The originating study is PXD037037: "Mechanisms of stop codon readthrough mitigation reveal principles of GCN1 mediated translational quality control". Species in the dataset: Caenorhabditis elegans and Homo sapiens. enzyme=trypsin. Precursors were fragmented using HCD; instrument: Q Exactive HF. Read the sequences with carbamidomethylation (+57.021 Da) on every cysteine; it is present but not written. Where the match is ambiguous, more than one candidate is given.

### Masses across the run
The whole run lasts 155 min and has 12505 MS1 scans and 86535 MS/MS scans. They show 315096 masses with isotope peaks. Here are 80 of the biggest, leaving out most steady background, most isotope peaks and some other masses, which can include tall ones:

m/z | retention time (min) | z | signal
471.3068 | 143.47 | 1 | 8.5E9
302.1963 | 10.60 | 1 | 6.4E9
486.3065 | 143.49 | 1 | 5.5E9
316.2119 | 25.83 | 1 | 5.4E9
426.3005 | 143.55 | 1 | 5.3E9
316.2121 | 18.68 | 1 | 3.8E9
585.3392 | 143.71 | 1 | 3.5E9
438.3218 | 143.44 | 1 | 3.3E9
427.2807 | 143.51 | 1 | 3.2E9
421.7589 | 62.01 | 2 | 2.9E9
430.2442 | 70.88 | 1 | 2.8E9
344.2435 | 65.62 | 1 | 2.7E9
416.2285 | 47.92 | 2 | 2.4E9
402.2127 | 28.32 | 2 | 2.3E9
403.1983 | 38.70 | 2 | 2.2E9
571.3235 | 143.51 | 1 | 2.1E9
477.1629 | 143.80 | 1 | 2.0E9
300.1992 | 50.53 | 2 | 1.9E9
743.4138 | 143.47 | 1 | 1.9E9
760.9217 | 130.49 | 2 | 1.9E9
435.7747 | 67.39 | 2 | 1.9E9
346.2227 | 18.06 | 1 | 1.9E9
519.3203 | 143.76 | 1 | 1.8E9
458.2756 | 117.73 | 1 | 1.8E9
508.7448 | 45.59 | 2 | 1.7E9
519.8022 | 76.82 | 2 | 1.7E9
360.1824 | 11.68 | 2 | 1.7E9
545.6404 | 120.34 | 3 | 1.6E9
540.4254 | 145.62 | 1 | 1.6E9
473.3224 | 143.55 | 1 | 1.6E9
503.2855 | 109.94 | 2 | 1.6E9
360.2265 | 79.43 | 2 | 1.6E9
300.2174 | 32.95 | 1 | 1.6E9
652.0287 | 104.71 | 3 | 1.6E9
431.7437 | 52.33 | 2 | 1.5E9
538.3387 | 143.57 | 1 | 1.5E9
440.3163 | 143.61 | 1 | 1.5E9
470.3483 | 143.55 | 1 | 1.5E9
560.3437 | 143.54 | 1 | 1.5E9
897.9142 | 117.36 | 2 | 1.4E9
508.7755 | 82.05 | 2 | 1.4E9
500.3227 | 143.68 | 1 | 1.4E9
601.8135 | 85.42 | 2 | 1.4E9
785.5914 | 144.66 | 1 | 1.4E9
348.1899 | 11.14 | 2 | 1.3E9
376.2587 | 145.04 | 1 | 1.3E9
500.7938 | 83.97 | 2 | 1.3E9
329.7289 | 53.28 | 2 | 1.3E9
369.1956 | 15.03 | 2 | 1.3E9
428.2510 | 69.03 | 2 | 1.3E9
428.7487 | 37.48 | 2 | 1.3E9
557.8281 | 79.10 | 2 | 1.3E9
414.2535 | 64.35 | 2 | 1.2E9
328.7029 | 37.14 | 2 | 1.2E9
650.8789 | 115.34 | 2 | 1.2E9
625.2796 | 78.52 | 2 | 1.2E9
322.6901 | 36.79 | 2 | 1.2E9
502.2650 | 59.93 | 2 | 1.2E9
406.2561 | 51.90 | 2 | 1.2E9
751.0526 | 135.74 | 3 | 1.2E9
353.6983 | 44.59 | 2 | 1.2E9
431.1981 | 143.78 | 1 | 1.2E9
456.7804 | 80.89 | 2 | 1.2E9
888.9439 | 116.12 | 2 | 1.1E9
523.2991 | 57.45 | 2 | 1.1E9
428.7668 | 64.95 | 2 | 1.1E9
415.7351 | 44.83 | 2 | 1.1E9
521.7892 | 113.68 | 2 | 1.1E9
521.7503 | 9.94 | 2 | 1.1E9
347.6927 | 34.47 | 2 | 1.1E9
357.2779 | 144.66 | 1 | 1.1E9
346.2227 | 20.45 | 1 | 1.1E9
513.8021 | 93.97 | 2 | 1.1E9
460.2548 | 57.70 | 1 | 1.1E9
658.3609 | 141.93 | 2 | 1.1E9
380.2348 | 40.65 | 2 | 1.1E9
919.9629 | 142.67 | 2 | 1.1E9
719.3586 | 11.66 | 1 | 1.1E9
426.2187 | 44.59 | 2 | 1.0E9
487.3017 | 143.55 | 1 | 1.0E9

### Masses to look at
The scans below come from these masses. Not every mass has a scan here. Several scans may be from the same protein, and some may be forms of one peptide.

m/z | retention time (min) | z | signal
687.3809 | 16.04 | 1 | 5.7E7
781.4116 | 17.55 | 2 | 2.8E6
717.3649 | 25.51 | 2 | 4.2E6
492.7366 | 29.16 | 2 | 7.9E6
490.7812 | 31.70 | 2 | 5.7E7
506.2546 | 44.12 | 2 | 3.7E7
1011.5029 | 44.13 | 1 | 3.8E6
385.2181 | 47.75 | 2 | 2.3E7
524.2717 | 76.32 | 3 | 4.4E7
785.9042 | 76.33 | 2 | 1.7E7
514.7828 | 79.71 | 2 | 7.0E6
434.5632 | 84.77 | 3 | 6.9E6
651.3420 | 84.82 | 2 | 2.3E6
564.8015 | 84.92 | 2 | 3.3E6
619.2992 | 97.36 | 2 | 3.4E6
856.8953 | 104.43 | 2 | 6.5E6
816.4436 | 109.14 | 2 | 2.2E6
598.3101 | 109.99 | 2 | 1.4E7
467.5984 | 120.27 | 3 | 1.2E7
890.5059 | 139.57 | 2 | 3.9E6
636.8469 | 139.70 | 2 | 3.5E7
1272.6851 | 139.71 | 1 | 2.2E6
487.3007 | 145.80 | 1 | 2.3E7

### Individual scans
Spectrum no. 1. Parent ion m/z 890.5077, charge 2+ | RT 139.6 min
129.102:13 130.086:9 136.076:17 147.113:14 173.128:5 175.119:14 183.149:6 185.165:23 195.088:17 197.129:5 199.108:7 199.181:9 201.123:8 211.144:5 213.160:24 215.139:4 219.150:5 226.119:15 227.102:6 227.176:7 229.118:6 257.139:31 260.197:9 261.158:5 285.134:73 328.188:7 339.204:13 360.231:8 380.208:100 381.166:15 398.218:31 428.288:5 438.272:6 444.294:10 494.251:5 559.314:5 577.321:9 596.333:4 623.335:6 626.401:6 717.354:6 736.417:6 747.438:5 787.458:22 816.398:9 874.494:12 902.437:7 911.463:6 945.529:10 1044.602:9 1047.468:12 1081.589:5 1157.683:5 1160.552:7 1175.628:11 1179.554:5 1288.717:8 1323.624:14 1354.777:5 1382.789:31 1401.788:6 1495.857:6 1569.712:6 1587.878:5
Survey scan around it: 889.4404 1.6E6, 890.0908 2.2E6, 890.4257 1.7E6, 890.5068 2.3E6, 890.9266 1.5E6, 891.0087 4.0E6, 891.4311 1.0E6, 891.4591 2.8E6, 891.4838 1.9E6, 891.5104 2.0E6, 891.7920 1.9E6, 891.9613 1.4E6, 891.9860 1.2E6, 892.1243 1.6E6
Proposed peptide: HFLPQIVASPISTELK
Chance of being right: 99%
From: Small ribosomal subunit protein uS5m (mrps-5, Q93425)
Fragment ions: [(129.102, "y1-H2O"), (130.086, "y1-NH3"), (147.113, "y1"), (173.128, "internal-IS-CO"), (183.149, "internal-LP-CO"), (185.165, "internal-IV-CO"), (201.123, "internal-IS"), (211.144, "internal-LP"), (213.160, "internal-IV"), (226.119, "internal-PQ"), (257.139, "a2"), (260.197, "y2"), (261.158, "internal-FL"), (285.134, "b2"), (339.204, "internal-LPQ"), (380.208, "b3-H2O"), (398.218, "b3"), (438.272, "internal-PQIV"), (559.314, "y5-H2O"), (577.321, "y5"), (623.335, "b5"), (736.417, "b6"), (787.458, "y7"), (874.494, "y8"), (945.529, "y9"), (1044.602, "y10"), (1157.683, "y11"), (1382.789, "y13"), (1495.857, "y14")]

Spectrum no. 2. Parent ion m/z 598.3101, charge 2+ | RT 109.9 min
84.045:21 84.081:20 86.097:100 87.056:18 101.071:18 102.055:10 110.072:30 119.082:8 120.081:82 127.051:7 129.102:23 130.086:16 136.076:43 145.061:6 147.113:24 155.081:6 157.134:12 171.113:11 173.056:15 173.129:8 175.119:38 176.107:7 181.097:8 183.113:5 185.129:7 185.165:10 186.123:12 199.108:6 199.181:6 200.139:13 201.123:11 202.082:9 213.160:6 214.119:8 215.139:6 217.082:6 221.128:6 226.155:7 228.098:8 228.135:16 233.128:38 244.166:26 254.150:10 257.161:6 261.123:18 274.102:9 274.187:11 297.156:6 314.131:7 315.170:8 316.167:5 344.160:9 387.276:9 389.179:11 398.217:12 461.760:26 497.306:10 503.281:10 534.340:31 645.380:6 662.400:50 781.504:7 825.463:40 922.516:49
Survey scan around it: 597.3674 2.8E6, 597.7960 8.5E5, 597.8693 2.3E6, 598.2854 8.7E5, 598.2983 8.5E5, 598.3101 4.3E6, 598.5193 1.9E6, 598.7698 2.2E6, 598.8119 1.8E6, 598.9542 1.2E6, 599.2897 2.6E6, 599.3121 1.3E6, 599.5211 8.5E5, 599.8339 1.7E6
Proposed peptide: GDTPYQFLVR
Chance of being right: 99%
From: Mitochondrial cytochrome c oxidase subunit VIa (CELE_F22B5.4, Q19708)
Fragment ions: [(84.045, "immonium Q-NH3"), (86.097, "immonium L/I"), (101.071, "immonium Q"), (120.081, "immonium F"), (136.076, "immonium Y"), (145.061, "a2"), (171.113, "internal-TP-CO"), (173.056, "b2"), (175.119, "y1"), (181.097, "internal-TP-H2O"), (185.165, "internal-LV-CO"), (199.108, "internal-TP"), (213.160, "internal-LV"), (217.082, "internal-DT"), (233.128, "internal-PY-CO"), (257.161, "y2-NH3"), (261.123, "internal-PY"), (274.102, "b3"), (274.187, "y2"), (387.276, "y3"), (461.760, "y7^2"), (503.281, "y8-H2O^2"), (534.340, "y4"), (662.400, "y5"), (825.463, "y6"), (922.516, "y7")]

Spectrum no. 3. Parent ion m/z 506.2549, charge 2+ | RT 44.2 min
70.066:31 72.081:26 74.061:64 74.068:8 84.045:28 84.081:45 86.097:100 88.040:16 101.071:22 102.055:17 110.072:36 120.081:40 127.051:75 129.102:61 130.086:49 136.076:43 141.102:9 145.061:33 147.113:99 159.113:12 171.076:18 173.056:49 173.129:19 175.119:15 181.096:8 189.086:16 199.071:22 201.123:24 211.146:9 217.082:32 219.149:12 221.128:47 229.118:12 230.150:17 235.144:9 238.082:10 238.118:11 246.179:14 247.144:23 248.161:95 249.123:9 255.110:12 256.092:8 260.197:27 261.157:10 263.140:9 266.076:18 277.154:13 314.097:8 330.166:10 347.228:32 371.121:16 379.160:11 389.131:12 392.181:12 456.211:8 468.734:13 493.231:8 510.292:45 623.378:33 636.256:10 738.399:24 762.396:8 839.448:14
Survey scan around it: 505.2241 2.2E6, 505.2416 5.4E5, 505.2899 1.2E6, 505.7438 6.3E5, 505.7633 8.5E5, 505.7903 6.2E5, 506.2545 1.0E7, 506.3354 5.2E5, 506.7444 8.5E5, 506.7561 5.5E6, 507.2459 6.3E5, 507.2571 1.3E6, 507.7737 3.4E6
Proposed peptide: GDTDIYVTK
Chance of being right: 99%
From: Disks large homolog 1 (dlg-1, G5ECY0)
Fragment ions: [(72.081, "immonium V"), (74.061, "immonium T"), (84.081, "immonium K-NH3"), (86.097, "immonium L/I"), (88.040, "immonium D"), (129.102, "y1-H2O"), (130.086, "y1-NH3"), (136.076, "immonium Y"), (145.061, "a2"), (147.113, "y1"), (173.056, "b2"), (173.129, "internal-VT-CO"), (189.086, "internal-DT-CO"), (199.071, "internal-DT-H2O"), (201.123, "internal-VT"), (217.082, "internal-DT"), (229.118, "internal-DI"), (230.150, "y2-H2O"), (235.144, "internal-YV-CO"), (248.161, "y2"), (256.092, "b3-H2O"), (263.140, "internal-YV"), (277.154, "internal-IY"), (330.166, "internal-TDI"), (347.228, "y3"), (371.121, "b4-H2O"), (389.131, "b4"), (392.181, "internal-DIY"), (468.734, "y8-H2O^2"), (493.231, "internal-TDIY"), (510.292, "y4"), (623.378, "y5"), (738.399, "y6"), (839.448, "y7")]

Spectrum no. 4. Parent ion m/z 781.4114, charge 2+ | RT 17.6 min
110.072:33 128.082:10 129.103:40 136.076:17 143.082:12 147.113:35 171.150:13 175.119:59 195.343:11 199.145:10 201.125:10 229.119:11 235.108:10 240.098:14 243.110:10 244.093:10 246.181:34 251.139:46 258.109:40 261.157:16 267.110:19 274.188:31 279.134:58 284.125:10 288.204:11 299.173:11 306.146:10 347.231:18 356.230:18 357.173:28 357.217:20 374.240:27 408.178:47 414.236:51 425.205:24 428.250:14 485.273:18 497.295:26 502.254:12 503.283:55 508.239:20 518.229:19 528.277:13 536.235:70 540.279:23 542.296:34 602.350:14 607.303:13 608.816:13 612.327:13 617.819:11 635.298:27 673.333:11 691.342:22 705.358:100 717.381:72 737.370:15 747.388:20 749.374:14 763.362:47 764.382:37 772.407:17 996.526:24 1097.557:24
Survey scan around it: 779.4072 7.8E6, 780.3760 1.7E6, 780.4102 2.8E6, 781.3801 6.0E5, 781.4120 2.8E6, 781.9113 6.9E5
Proposed peptide: VVEHTGVIDDHGRK
Chance of being right: 99%
From: Disks large homolog 1 (dlg-1, G5ECY0)
Fragment ions: [(110.072, "immonium H"), (129.103, "y1-H2O"), (147.113, "y1"), (171.150, "a2"), (199.145, "b2"), (497.295, "y4"), (540.279, "y10-H2O^2"), (608.816, "y11-H2O^2"), (612.327, "y5"), (617.819, "y11^2"), (673.333, "y12-H2O^2"), (772.407, "p-H2O^2"), (996.526, "y9")]

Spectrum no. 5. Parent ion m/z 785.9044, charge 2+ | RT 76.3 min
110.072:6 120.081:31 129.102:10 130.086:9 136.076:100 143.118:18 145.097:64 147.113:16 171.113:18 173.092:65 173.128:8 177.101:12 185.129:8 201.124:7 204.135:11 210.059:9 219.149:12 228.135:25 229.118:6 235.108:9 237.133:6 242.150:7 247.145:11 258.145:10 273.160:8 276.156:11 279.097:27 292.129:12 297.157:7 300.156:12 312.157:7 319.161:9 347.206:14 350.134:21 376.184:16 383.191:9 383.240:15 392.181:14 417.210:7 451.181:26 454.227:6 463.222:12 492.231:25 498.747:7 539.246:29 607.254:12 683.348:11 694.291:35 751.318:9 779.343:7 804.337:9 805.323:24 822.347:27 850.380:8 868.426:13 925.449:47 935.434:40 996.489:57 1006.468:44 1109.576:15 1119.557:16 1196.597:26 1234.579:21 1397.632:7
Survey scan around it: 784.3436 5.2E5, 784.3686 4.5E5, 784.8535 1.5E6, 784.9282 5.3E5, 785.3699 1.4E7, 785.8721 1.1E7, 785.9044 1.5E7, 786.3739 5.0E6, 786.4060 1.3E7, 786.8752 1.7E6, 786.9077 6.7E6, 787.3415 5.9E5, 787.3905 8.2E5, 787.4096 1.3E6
Proposed peptide: GLGFSIAGGQGNEHVK
Chance of being right: 99%
From: Disks large homolog 1 (dlg-1, G5ECY0)
Fragment ions: [(110.072, "immonium H"), (120.081, "immonium F"), (129.102, "y1-H2O"), (130.086, "y1-NH3"), (143.118, "a2"), (147.113, "y1"), (171.113, "b2"), (228.135, "b3"), (242.150, "internal-IAG"), (292.129, "internal-GFS"), (383.240, "y3"), (454.227, "y9-H2O^2"), (498.747, "y10^2"), (683.348, "y6"), (868.426, "y8"), (925.449, "y9"), (996.489, "y10"), (1109.576, "y11"), (1196.597, "y12")]
Probably co-isolated: TAYDLALQSDSEEK, charge 2, m/z 785.37; its peaks: b2 173.092, y2 276.156, b4 451.181, y4 492.231, y5 607.254, y6 694.291, y7 822.347, y8 935.434, y9 1006.468, y10 1119.557, y11 1234.579

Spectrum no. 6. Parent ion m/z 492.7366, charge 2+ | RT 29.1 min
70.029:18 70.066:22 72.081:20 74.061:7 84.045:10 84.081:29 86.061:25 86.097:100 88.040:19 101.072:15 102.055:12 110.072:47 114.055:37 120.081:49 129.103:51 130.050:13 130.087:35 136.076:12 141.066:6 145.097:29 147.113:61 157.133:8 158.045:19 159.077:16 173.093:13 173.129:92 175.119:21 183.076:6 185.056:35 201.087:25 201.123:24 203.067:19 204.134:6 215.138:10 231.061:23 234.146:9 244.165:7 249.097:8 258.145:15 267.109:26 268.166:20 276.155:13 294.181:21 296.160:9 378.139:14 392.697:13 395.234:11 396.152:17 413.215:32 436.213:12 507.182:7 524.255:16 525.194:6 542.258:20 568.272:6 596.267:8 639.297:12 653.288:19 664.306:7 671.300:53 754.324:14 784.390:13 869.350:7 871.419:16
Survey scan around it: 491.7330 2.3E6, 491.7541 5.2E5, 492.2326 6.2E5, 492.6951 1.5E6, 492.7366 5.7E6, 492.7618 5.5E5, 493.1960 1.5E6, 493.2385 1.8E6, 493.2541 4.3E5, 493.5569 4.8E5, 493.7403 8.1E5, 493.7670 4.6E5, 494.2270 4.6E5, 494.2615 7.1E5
Proposed peptide: (ac)-ASLEEHEK
Chance of being right: 99%
From: 26S proteasome non-ATPase regulatory subunit 5 (CELE_F35G12.12, Q20058)
Fragment ions: [(84.045, "immonium E-H2O"), (84.081, "immonium K-NH3"), (86.061, "a1"), (86.097, "immonium L/I"), (102.055, "immonium E"), (110.072, "immonium H"), (114.055, "b1"), (129.103, "y1-H2O"), (130.087, "y1-NH3"), (147.113, "y1"), (173.093, "a2"), (173.129, "internal-SL-CO"), (183.076, "b2-H2O"), (201.087, "b2"), (201.123, "internal-SL"), (249.097, "internal-EH-H2O"), (258.145, "y2-H2O"), (267.109, "internal-EH"), (276.155, "y2"), (296.160, "b3-H2O"), (378.139, "internal-EEH-H2O"), (392.697, "y6^2"), (396.152, "internal-EEH"), (413.215, "y3"), (436.213, "y7^2"), (525.194, "internal-EEHE"), (542.258, "y4"), (653.288, "y5-H2O"), (671.300, "y5"), (784.390, "y6"), (871.419, "y7")]

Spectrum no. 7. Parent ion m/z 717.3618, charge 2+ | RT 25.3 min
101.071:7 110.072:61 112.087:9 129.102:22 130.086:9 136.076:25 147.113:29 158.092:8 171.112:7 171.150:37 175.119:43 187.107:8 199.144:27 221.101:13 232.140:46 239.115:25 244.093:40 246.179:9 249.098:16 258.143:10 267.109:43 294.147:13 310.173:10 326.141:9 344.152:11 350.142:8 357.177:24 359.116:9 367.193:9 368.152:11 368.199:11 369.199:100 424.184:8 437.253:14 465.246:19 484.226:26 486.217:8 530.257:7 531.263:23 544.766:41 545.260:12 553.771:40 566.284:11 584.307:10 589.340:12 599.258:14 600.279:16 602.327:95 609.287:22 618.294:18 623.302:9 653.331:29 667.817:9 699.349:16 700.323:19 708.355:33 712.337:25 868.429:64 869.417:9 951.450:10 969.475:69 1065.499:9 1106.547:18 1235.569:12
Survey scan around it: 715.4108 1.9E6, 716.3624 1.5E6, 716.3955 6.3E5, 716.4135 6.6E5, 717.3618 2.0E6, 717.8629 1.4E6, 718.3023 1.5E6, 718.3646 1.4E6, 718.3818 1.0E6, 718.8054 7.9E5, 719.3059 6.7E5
Against scan 4, this peptide measures about 128.10 Da lighter. Shared peaks include that scan's b2. Moved by the same mass, divided by the ion's charge: scan 4's y4 to 369.199 (y3 here), y5 to 484.226 (y4 here), y9 to 868.429 (y8 here), y11^2 to 553.771 (y10^2 here).
Proposed peptide: VVEHTGVIDDHGR
Chance of being right: 99%
From: Disks large homolog 1 (dlg-1, G5ECY0)
Fragment ions: [(110.072, "immonium H"), (112.087, "immonium R-NH3"), (158.092, "y1-NH3"), (171.150, "a2"), (175.119, "y1"), (199.144, "b2"), (232.140, "y2"), (239.115, "internal-HT"), (249.098, "internal-EH-H2O"), (258.143, "internal-TGV"), (267.109, "internal-EH"), (310.173, "b3-H2O"), (369.199, "y3"), (437.253, "a4"), (465.246, "b4"), (484.226, "y4"), (544.766, "y10-H2O^2"), (545.260, "y10-NH3^2"), (553.771, "y10^2"), (599.258, "y5"), (609.287, "y11-H2O^2"), (618.294, "y11^2"), (708.355, "p-H2O^2"), (712.337, "y6"), (868.429, "y8"), (969.475, "y9"), (1235.569, "y11")]

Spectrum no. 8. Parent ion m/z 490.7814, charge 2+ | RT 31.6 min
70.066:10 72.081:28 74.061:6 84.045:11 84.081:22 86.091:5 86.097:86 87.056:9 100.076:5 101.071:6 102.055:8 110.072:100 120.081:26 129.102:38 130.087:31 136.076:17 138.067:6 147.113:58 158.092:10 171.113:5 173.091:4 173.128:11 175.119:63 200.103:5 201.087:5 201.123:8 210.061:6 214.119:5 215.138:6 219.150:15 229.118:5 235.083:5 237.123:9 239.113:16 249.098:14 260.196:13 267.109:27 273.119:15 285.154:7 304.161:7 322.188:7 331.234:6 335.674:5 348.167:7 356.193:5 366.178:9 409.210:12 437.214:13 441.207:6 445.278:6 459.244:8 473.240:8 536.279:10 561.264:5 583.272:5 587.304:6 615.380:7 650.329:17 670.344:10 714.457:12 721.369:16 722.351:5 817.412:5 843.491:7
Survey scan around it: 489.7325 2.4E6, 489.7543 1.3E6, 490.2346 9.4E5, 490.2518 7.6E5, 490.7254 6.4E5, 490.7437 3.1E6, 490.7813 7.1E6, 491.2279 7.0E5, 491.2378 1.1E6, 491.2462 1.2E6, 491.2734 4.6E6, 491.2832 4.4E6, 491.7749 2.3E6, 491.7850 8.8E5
Proposed peptide: HEVAVNALK
Chance of being right: 99%
From: Disks large homolog 1 (dlg-1, G5ECY0)
Fragment ions: [(72.081, "immonium V"), (84.045, "immonium E-H2O"), (84.081, "immonium K-NH3"), (86.097, "immonium L/I"), (87.056, "immonium N"), (102.055, "immonium E"), (110.072, "immonium H"), (129.102, "y1-H2O"), (130.087, "y1-NH3"), (147.113, "y1"), (171.113, "internal-VA"), (201.123, "internal-EV-CO"), (214.119, "internal-VN"), (229.118, "internal-EV"), (239.113, "a2"), (249.098, "b2-H2O"), (260.196, "y2"), (267.109, "b2"), (285.154, "internal-AVN"), (331.234, "y3"), (348.167, "b3-H2O"), (356.193, "internal-AVNA"), (366.178, "b3"), (409.210, "b8-NH3^2"), (437.214, "b4"), (445.278, "y4"), (536.279, "b5"), (615.380, "y6"), (650.329, "b6"), (714.457, "y7"), (721.369, "b7"), (817.412, "b8-NH3"), (843.491, "y8")]

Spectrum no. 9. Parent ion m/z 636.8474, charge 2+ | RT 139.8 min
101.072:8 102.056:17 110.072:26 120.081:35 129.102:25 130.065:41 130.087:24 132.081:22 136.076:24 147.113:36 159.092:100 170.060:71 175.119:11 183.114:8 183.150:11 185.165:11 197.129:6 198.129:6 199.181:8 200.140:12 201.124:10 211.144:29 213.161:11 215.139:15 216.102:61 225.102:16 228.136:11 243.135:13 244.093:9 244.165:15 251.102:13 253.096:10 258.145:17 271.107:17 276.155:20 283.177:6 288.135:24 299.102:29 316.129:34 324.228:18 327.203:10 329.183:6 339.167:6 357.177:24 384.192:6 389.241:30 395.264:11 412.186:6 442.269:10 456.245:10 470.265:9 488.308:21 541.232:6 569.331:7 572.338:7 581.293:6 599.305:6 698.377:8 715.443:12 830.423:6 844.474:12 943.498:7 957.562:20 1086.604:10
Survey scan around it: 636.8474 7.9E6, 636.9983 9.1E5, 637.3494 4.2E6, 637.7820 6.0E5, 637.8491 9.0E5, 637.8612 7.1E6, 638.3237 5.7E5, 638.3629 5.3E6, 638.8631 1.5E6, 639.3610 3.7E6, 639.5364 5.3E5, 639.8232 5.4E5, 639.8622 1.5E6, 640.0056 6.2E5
Proposed peptide: WELENIVLEK
Chance of being right: 99%
From: Disks large homolog 1 (dlg-1, G5ECY0)
Fragment ions: [(102.056, "immonium E"), (129.102, "y1-H2O"), (130.087, "y1-NH3"), (147.113, "y1"), (159.092, "immonium W"), (258.145, "y2-H2O"), (276.155, "y2"), (288.135, "a2"), (316.129, "b2"), (327.203, "internal-NIV"), (339.167, "internal-LEN-H2O"), (357.177, "internal-LEN"), (389.241, "y3"), (456.245, "internal-ENIV"), (470.265, "internal-LENI"), (488.308, "y4"), (844.474, "y7"), (957.562, "y8"), (1086.604, "y9")]

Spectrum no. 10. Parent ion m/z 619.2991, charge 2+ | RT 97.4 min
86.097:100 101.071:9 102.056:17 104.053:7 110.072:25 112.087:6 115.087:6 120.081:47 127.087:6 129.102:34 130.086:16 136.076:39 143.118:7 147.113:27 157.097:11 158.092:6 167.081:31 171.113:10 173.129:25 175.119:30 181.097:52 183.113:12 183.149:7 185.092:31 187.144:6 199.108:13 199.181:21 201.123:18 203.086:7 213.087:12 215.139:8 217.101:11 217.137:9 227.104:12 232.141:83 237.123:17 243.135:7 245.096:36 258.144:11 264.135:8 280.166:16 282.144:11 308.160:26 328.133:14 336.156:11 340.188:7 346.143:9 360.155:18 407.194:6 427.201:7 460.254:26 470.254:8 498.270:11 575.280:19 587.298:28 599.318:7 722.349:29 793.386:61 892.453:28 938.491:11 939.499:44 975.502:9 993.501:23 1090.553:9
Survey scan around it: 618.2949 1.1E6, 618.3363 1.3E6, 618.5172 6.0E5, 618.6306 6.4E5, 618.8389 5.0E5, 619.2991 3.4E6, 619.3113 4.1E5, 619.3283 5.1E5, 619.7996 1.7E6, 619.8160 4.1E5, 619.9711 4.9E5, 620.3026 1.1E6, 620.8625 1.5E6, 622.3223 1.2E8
Proposed peptide: M(ox)PTVAFDLDGR
Chance of being right: 99%
From: Mitochondrial cytochrome c oxidase subunit VIa (CELE_F22B5.4, Q19708)
Fragment ions: [(86.097, "immonium L/I"), (104.053, "immonium M"), (112.087, "immonium R-NH3"), (120.081, "immonium F"), (143.118, "internal-VA-CO"), (158.092, "y1-NH3"), (171.113, "internal-VA"), (173.129, "internal-TV-CO"), (175.119, "y1"), (181.097, "b2-CH4SO"), (183.113, "internal-TV-H2O"), (199.108, "internal-PT"), (201.123, "internal-TV"), (217.101, "a2"), (232.141, "y2"), (245.096, "b2"), (282.144, "b3-CH4SO"), (328.133, "b3-H2O"), (346.143, "b3"), (427.201, "b4-H2O"), (460.254, "y4"), (575.280, "y5"), (587.298, "p-CH4SO^2"), (599.318, "b6-CH4SO"), (722.349, "y6"), (793.386, "y7"), (892.453, "y8"), (993.501, "y9"), (1090.553, "y10")]

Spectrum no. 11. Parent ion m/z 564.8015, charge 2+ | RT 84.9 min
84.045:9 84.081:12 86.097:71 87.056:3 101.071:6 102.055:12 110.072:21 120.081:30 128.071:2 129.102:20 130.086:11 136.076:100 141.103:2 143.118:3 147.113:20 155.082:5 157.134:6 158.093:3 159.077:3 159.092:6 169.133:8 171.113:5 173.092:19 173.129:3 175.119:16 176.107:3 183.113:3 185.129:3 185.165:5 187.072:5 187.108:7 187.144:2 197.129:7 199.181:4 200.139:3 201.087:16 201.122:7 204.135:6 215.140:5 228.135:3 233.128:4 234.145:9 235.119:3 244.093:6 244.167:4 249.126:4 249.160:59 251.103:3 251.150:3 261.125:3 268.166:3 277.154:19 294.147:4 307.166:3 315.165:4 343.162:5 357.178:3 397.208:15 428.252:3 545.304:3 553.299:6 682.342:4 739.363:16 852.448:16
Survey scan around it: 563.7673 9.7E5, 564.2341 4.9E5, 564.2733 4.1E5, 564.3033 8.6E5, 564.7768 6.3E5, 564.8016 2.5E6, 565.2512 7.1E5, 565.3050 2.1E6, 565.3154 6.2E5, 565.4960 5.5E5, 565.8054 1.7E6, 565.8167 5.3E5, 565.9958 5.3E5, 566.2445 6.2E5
Proposed peptide: YLLGEGVYSK
Chance of being right: 50%
Could also be: YIIGEGVYSK (confidence 50%)
The sequence fits with Ile and with Leu.
From: Esterase cest-33 (cest-33, Q07085)
Fragment ions, assuming the first: [(84.045, "immonium E-H2O"), (84.081, "immonium K-NH3"), (86.097, "immonium L/I"), (102.055, "immonium E"), (129.102, "y1-H2O"), (130.086, "y1-NH3"), (136.076, "immonium Y"), (143.118, "internal-LG-CO"), (147.113, "y1"), (159.077, "internal-GE-CO"), (171.113, "internal-LG"), (187.072, "internal-GE"), (234.145, "y2"), (244.093, "internal-GEG"), (249.160, "a2"), (251.103, "internal-YS"), (277.154, "b2"), (343.162, "internal-GEGV"), (357.178, "internal-LGEG"), (397.208, "y3"), (553.299, "y5"), (682.342, "y6"), (739.363, "y7"), (852.448, "y8")]

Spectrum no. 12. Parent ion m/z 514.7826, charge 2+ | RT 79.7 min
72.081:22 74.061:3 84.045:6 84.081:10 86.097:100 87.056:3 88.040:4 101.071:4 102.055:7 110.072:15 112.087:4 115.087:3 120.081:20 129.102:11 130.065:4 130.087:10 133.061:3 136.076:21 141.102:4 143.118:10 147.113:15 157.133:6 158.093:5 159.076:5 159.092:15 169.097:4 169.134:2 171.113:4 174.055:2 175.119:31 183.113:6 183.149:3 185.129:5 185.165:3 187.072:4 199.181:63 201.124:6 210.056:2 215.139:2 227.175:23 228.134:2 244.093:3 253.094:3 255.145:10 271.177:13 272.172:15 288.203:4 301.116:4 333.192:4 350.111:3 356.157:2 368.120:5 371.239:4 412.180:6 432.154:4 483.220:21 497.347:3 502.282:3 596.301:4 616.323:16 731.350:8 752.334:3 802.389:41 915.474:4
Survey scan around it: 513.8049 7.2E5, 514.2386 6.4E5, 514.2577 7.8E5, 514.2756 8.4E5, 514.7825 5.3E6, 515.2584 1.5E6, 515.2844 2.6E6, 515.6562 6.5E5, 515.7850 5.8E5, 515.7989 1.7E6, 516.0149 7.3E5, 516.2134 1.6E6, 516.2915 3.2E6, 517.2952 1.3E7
Proposed peptide: LIADNMVPR
Chance of being right: 99%
From: Small ribosomal subunit protein uS5m (mrps-5, Q93425)
Fragment ions: [(72.081, "immonium V"), (86.097, "immonium L/I"), (87.056, "immonium N"), (88.040, "immonium D"), (112.087, "immonium R-NH3"), (157.133, "internal-IA-CO"), (158.093, "y1-NH3"), (159.076, "internal-AD-CO"), (175.119, "y1"), (185.129, "internal-IA"), (187.072, "internal-AD"), (199.181, "a2"), (227.175, "b2"), (255.145, "y2-NH3"), (272.172, "y2"), (301.116, "internal-ADN"), (371.239, "y3"), (432.154, "internal-ADNM"), (502.282, "y4"), (616.323, "y5"), (731.350, "y6"), (802.389, "y7"), (915.474, "y8")]

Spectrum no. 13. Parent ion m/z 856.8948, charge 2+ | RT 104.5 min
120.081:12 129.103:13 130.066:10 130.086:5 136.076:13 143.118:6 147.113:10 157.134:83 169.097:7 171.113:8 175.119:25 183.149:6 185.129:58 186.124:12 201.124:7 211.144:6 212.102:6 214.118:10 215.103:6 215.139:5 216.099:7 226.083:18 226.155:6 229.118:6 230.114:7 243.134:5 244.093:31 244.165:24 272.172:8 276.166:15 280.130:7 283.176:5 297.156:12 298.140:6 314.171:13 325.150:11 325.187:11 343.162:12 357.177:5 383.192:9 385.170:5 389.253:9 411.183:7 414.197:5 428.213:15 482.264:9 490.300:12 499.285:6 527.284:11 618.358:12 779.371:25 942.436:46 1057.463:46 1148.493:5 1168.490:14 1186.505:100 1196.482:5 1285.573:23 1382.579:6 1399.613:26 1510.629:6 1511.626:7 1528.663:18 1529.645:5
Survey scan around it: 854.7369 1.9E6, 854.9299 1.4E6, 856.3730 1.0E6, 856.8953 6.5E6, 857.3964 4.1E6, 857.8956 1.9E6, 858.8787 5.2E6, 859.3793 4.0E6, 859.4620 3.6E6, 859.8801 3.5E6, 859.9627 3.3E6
Proposed peptide: AIENVEDYCQ(deam)TLTR
Chance of being right: 98%
From: Disks large homolog 1 (dlg-1, G5ECY0)
Fragment ions: [(136.076, "immonium Y"), (157.134, "a2"), (175.119, "y1"), (185.129, "b2"), (186.124, "internal-NV-CO"), (201.124, "internal-VE-CO"), (214.118, "internal-NV"), (215.139, "internal-TL"), (216.099, "internal-EN-CO"), (226.083, "internal-EN-H2O"), (229.118, "internal-VE"), (243.134, "internal-IE"), (244.093, "internal-EN"), (276.166, "y2"), (314.171, "b3"), (325.150, "internal-ENV-H2O"), (343.162, "internal-ENV"), (357.177, "internal-IEN"), (389.253, "y3"), (411.183, "b4-NH3"), (428.213, "b4"), (490.300, "y4"), (499.285, "a5"), (527.284, "b5"), (779.371, "y6"), (942.436, "y7"), (1057.463, "y8"), (1168.490, "y9-H2O"), (1186.505, "y9"), (1285.573, "y10"), (1382.579, "y11-NH3"), (1399.613, "y11"), (1511.626, "y12-NH3"), (1528.663, "y12")]

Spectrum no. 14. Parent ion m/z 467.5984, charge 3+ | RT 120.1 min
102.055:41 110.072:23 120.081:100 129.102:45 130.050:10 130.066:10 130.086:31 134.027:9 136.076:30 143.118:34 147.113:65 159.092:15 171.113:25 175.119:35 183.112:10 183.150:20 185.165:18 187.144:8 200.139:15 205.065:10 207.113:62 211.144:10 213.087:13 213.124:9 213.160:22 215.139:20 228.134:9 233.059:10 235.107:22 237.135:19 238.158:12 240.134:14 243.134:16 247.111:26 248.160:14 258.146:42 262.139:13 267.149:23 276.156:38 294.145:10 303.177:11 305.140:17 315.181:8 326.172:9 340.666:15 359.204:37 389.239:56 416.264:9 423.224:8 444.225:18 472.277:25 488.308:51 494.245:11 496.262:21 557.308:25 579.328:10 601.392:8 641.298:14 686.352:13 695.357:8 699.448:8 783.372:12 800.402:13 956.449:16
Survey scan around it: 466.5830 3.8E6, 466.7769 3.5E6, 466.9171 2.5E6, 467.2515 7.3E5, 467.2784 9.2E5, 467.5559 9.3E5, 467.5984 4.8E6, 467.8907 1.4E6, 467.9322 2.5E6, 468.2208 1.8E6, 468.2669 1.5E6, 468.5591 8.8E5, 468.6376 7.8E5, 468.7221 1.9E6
Relative to scan 9, the neutral mass is about 128.09 Da heavier. The peaks in common include that scan's y1, y2, y3 and y4. Moved by the same mass: scan 9's b2 to 444.225 (b3 here).
Proposed peptide: KWELENIVLEK
Chance of being right: 99%
From: Disks large homolog 1 (dlg-1, G5ECY0)
Fragment ions: [(102.055, "immonium E"), (129.102, "y1-H2O"), (130.066, "y2-NH3^2"), (130.086, "y1-NH3"), (147.113, "y1"), (159.092, "immonium W"), (258.146, "y2-H2O"), (276.156, "y2"), (315.181, "b2"), (389.239, "y3"), (444.225, "b3"), (488.308, "y4"), (557.308, "b4"), (601.392, "y5"), (686.352, "b5"), (783.372, "b6-NH3"), (800.402, "b6")]

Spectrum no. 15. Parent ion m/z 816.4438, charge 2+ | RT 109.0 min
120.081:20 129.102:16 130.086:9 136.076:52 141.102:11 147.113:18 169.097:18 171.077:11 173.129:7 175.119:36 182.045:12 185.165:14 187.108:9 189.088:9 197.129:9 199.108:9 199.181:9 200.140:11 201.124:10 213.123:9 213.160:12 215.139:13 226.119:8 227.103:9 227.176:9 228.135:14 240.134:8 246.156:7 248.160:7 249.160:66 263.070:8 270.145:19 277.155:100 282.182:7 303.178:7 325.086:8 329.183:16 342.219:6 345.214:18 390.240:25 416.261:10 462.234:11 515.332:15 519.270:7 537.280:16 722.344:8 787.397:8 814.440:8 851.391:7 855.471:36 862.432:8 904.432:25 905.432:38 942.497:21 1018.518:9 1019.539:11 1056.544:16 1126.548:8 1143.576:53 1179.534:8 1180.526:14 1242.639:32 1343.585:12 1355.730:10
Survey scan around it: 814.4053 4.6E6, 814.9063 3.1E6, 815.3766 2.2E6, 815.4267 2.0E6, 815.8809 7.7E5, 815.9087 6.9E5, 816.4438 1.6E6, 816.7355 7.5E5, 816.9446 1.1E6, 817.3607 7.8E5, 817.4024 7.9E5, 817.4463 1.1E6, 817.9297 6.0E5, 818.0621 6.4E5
Proposed peptide: IYIVSNSPQDVLQR
Chance of being right: 99%
From: Peptidase A1 domain-containing protein (CELE_F13B6.1, O44481)
Fragment ions: [(136.076, "immonium Y"), (169.097, "internal-VS-H2O"), (175.119, "y1"), (185.165, "internal-IV-CO"), (187.108, "internal-VS"), (213.160, "internal-IV"), (226.119, "internal-PQ"), (249.160, "a2"), (277.155, "b2"), (303.178, "y2"), (390.240, "b3"), (416.261, "y3"), (515.332, "y4"), (855.471, "y7"), (942.497, "y8"), (1056.544, "y9"), (1126.548, "y10-NH3"), (1143.576, "y10"), (1242.639, "y11"), (1355.730, "y12")]

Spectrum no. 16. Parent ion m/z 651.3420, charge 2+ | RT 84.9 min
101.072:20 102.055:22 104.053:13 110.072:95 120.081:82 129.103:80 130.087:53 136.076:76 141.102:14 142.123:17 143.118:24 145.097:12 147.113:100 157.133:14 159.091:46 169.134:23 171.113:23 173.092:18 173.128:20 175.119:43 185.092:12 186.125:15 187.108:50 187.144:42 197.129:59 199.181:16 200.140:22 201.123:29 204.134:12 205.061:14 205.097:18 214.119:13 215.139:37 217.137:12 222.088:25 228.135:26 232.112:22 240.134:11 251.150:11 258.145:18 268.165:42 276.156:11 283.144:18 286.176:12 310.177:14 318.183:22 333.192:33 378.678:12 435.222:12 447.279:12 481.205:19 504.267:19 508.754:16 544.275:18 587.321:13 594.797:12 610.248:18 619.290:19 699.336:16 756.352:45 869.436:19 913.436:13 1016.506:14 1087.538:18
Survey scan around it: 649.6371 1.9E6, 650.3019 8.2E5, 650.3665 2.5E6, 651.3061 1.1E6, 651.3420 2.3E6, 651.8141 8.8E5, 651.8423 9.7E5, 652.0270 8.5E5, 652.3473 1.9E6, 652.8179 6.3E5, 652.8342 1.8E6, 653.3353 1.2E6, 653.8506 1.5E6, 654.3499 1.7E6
Proposed peptide: LTAFLHDDLEK
Chance of being right: 99%
From: Nuclear cap-binding protein subunit 1 (ncbp-1, O01763)
Fragment ions: [(102.055, "immonium E"), (110.072, "immonium H"), (120.081, "immonium F"), (129.103, "y1-H2O"), (130.087, "y1-NH3"), (145.097, "internal-TA-CO"), (147.113, "y1"), (173.092, "internal-TA"), (187.144, "a2"), (197.129, "b2-H2O"), (215.139, "b2"), (251.150, "internal-LH"), (258.145, "y2-H2O"), (268.165, "b3-H2O"), (276.156, "y2"), (286.176, "b3"), (333.192, "b6-H2O^2"), (378.678, "y6^2"), (435.222, "y7^2"), (481.205, "internal-LHDD"), (504.267, "y4"), (508.754, "y8^2"), (544.275, "y9^2"), (594.797, "y10^2"), (619.290, "y5"), (756.352, "y6"), (869.436, "y7"), (913.436, "b8"), (1016.506, "y8"), (1087.538, "y9")]

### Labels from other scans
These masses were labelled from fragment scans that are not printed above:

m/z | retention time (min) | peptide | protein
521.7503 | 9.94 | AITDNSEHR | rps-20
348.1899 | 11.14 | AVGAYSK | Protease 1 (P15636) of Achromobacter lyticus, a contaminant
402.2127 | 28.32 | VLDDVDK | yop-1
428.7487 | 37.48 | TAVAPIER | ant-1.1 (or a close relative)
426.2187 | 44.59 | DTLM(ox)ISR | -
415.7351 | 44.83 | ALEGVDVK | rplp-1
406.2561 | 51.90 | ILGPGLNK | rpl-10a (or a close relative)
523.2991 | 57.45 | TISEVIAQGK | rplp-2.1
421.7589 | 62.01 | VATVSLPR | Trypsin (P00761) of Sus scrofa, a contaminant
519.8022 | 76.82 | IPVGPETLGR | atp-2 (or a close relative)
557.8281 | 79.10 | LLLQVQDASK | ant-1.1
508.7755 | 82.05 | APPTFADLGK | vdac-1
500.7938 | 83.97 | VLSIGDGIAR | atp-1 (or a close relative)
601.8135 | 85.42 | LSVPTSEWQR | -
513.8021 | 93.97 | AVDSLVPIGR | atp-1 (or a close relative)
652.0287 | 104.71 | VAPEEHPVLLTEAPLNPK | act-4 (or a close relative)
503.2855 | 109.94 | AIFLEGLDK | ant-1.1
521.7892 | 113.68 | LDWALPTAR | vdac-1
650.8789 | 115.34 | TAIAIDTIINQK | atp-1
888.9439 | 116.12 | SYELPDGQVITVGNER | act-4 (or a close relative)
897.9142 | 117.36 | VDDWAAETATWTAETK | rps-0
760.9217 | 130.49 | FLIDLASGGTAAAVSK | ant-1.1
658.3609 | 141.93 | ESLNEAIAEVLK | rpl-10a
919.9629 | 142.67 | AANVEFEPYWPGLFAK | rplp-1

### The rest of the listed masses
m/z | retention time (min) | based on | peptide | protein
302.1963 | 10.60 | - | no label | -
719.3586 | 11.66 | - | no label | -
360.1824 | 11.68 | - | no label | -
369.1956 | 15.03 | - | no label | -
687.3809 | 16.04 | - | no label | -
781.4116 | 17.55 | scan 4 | VVEHTGVIDDHGRK | dlg-1
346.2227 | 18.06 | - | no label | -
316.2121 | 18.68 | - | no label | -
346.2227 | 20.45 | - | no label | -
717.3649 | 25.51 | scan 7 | VVEHTGVIDDHGR | dlg-1
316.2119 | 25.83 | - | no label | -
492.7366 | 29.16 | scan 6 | (ac)-ASLEEHEK | 26S proteasome non-ATPase regulatory subunit 5 (Q20058)
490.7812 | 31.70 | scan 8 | HEVAVNALK | dlg-1
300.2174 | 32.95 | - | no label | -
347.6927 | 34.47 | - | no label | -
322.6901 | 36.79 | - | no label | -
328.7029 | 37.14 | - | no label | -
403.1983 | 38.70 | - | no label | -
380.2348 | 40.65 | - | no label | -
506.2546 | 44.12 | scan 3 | GDTDIYVTK | dlg-1
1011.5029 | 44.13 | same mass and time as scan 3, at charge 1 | GDTDIYVTK | dlg-1
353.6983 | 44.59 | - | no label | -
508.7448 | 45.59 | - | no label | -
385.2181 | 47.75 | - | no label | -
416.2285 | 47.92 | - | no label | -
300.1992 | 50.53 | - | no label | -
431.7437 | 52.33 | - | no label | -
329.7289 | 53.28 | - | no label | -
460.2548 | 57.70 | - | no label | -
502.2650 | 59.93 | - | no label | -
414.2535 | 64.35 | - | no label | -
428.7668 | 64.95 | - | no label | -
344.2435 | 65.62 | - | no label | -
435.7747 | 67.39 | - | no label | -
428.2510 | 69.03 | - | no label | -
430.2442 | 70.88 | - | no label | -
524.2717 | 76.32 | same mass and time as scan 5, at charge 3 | GLGFSIAGGQGNEHVK | dlg-1
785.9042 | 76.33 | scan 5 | GLGFSIAGGQGNEHVK | dlg-1
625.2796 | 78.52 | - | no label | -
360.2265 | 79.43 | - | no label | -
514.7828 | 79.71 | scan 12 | LIADNMVPR | mrps-5
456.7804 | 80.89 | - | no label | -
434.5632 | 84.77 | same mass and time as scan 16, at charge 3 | LTAFLHDDLEK | ncbp-1
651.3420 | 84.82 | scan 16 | LTAFLHDDLEK | ncbp-1
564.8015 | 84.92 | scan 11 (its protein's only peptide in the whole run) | YLLGEGVYSK (I or L uncertain) | cest-33 (rests on one peptide)
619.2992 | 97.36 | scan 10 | M(ox)PTVAFDLDGR | Mitochondrial cytochrome c oxidase subunit VIa (Q19708)
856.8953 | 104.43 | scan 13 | AIENVEDYCQ(deam)TLTR | dlg-1
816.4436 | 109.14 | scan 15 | IYIVSNSPQDVLQR | Peptidase A1 domain-containing protein (O44481)
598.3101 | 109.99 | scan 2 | GDTPYQFLVR | Mitochondrial cytochrome c oxidase subunit VIa (Q19708)
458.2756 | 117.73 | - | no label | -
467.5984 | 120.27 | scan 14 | KWELENIVLEK | dlg-1
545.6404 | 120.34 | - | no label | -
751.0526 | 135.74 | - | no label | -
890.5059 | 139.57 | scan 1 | HFLPQIVASPISTELK | mrps-5
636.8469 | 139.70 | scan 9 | WELENIVLEK | dlg-1
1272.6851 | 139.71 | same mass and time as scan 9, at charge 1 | WELENIVLEK | dlg-1
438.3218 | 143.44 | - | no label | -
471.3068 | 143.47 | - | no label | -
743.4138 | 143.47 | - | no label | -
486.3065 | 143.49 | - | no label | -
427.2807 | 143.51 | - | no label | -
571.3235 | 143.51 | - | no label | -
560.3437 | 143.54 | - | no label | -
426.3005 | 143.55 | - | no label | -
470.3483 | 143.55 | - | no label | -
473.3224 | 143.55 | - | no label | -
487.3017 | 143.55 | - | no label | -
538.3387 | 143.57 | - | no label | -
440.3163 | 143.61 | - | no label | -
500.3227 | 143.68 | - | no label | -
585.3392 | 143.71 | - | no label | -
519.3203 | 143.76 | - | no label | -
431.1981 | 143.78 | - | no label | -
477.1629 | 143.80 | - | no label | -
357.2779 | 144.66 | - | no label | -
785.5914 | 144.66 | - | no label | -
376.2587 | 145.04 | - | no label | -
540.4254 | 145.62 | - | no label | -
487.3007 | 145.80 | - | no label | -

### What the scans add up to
- Scans 1 and 12: 2 peptides of Small ribosomal subunit protein uS5m (mrps-5, Q93425). These scans cover residues 315-330 and 389-397 of its 436 residues.
- Scans 2 and 10: 2 peptides of Mitochondrial cytochrome c oxidase subunit VIa (CELE_F22B5.4, Q19708). These scans cover residues 62-71 and 129-139 of its 164 residues.
- Scans 3, 4, 5, 7, 8, 9, 13 and 14: 8 peptides of Disks large homolog 1 (dlg-1, G5ECY0). These scans cover residues 12-25, 184-207, 267-275 and 370-394 of its 967 residues.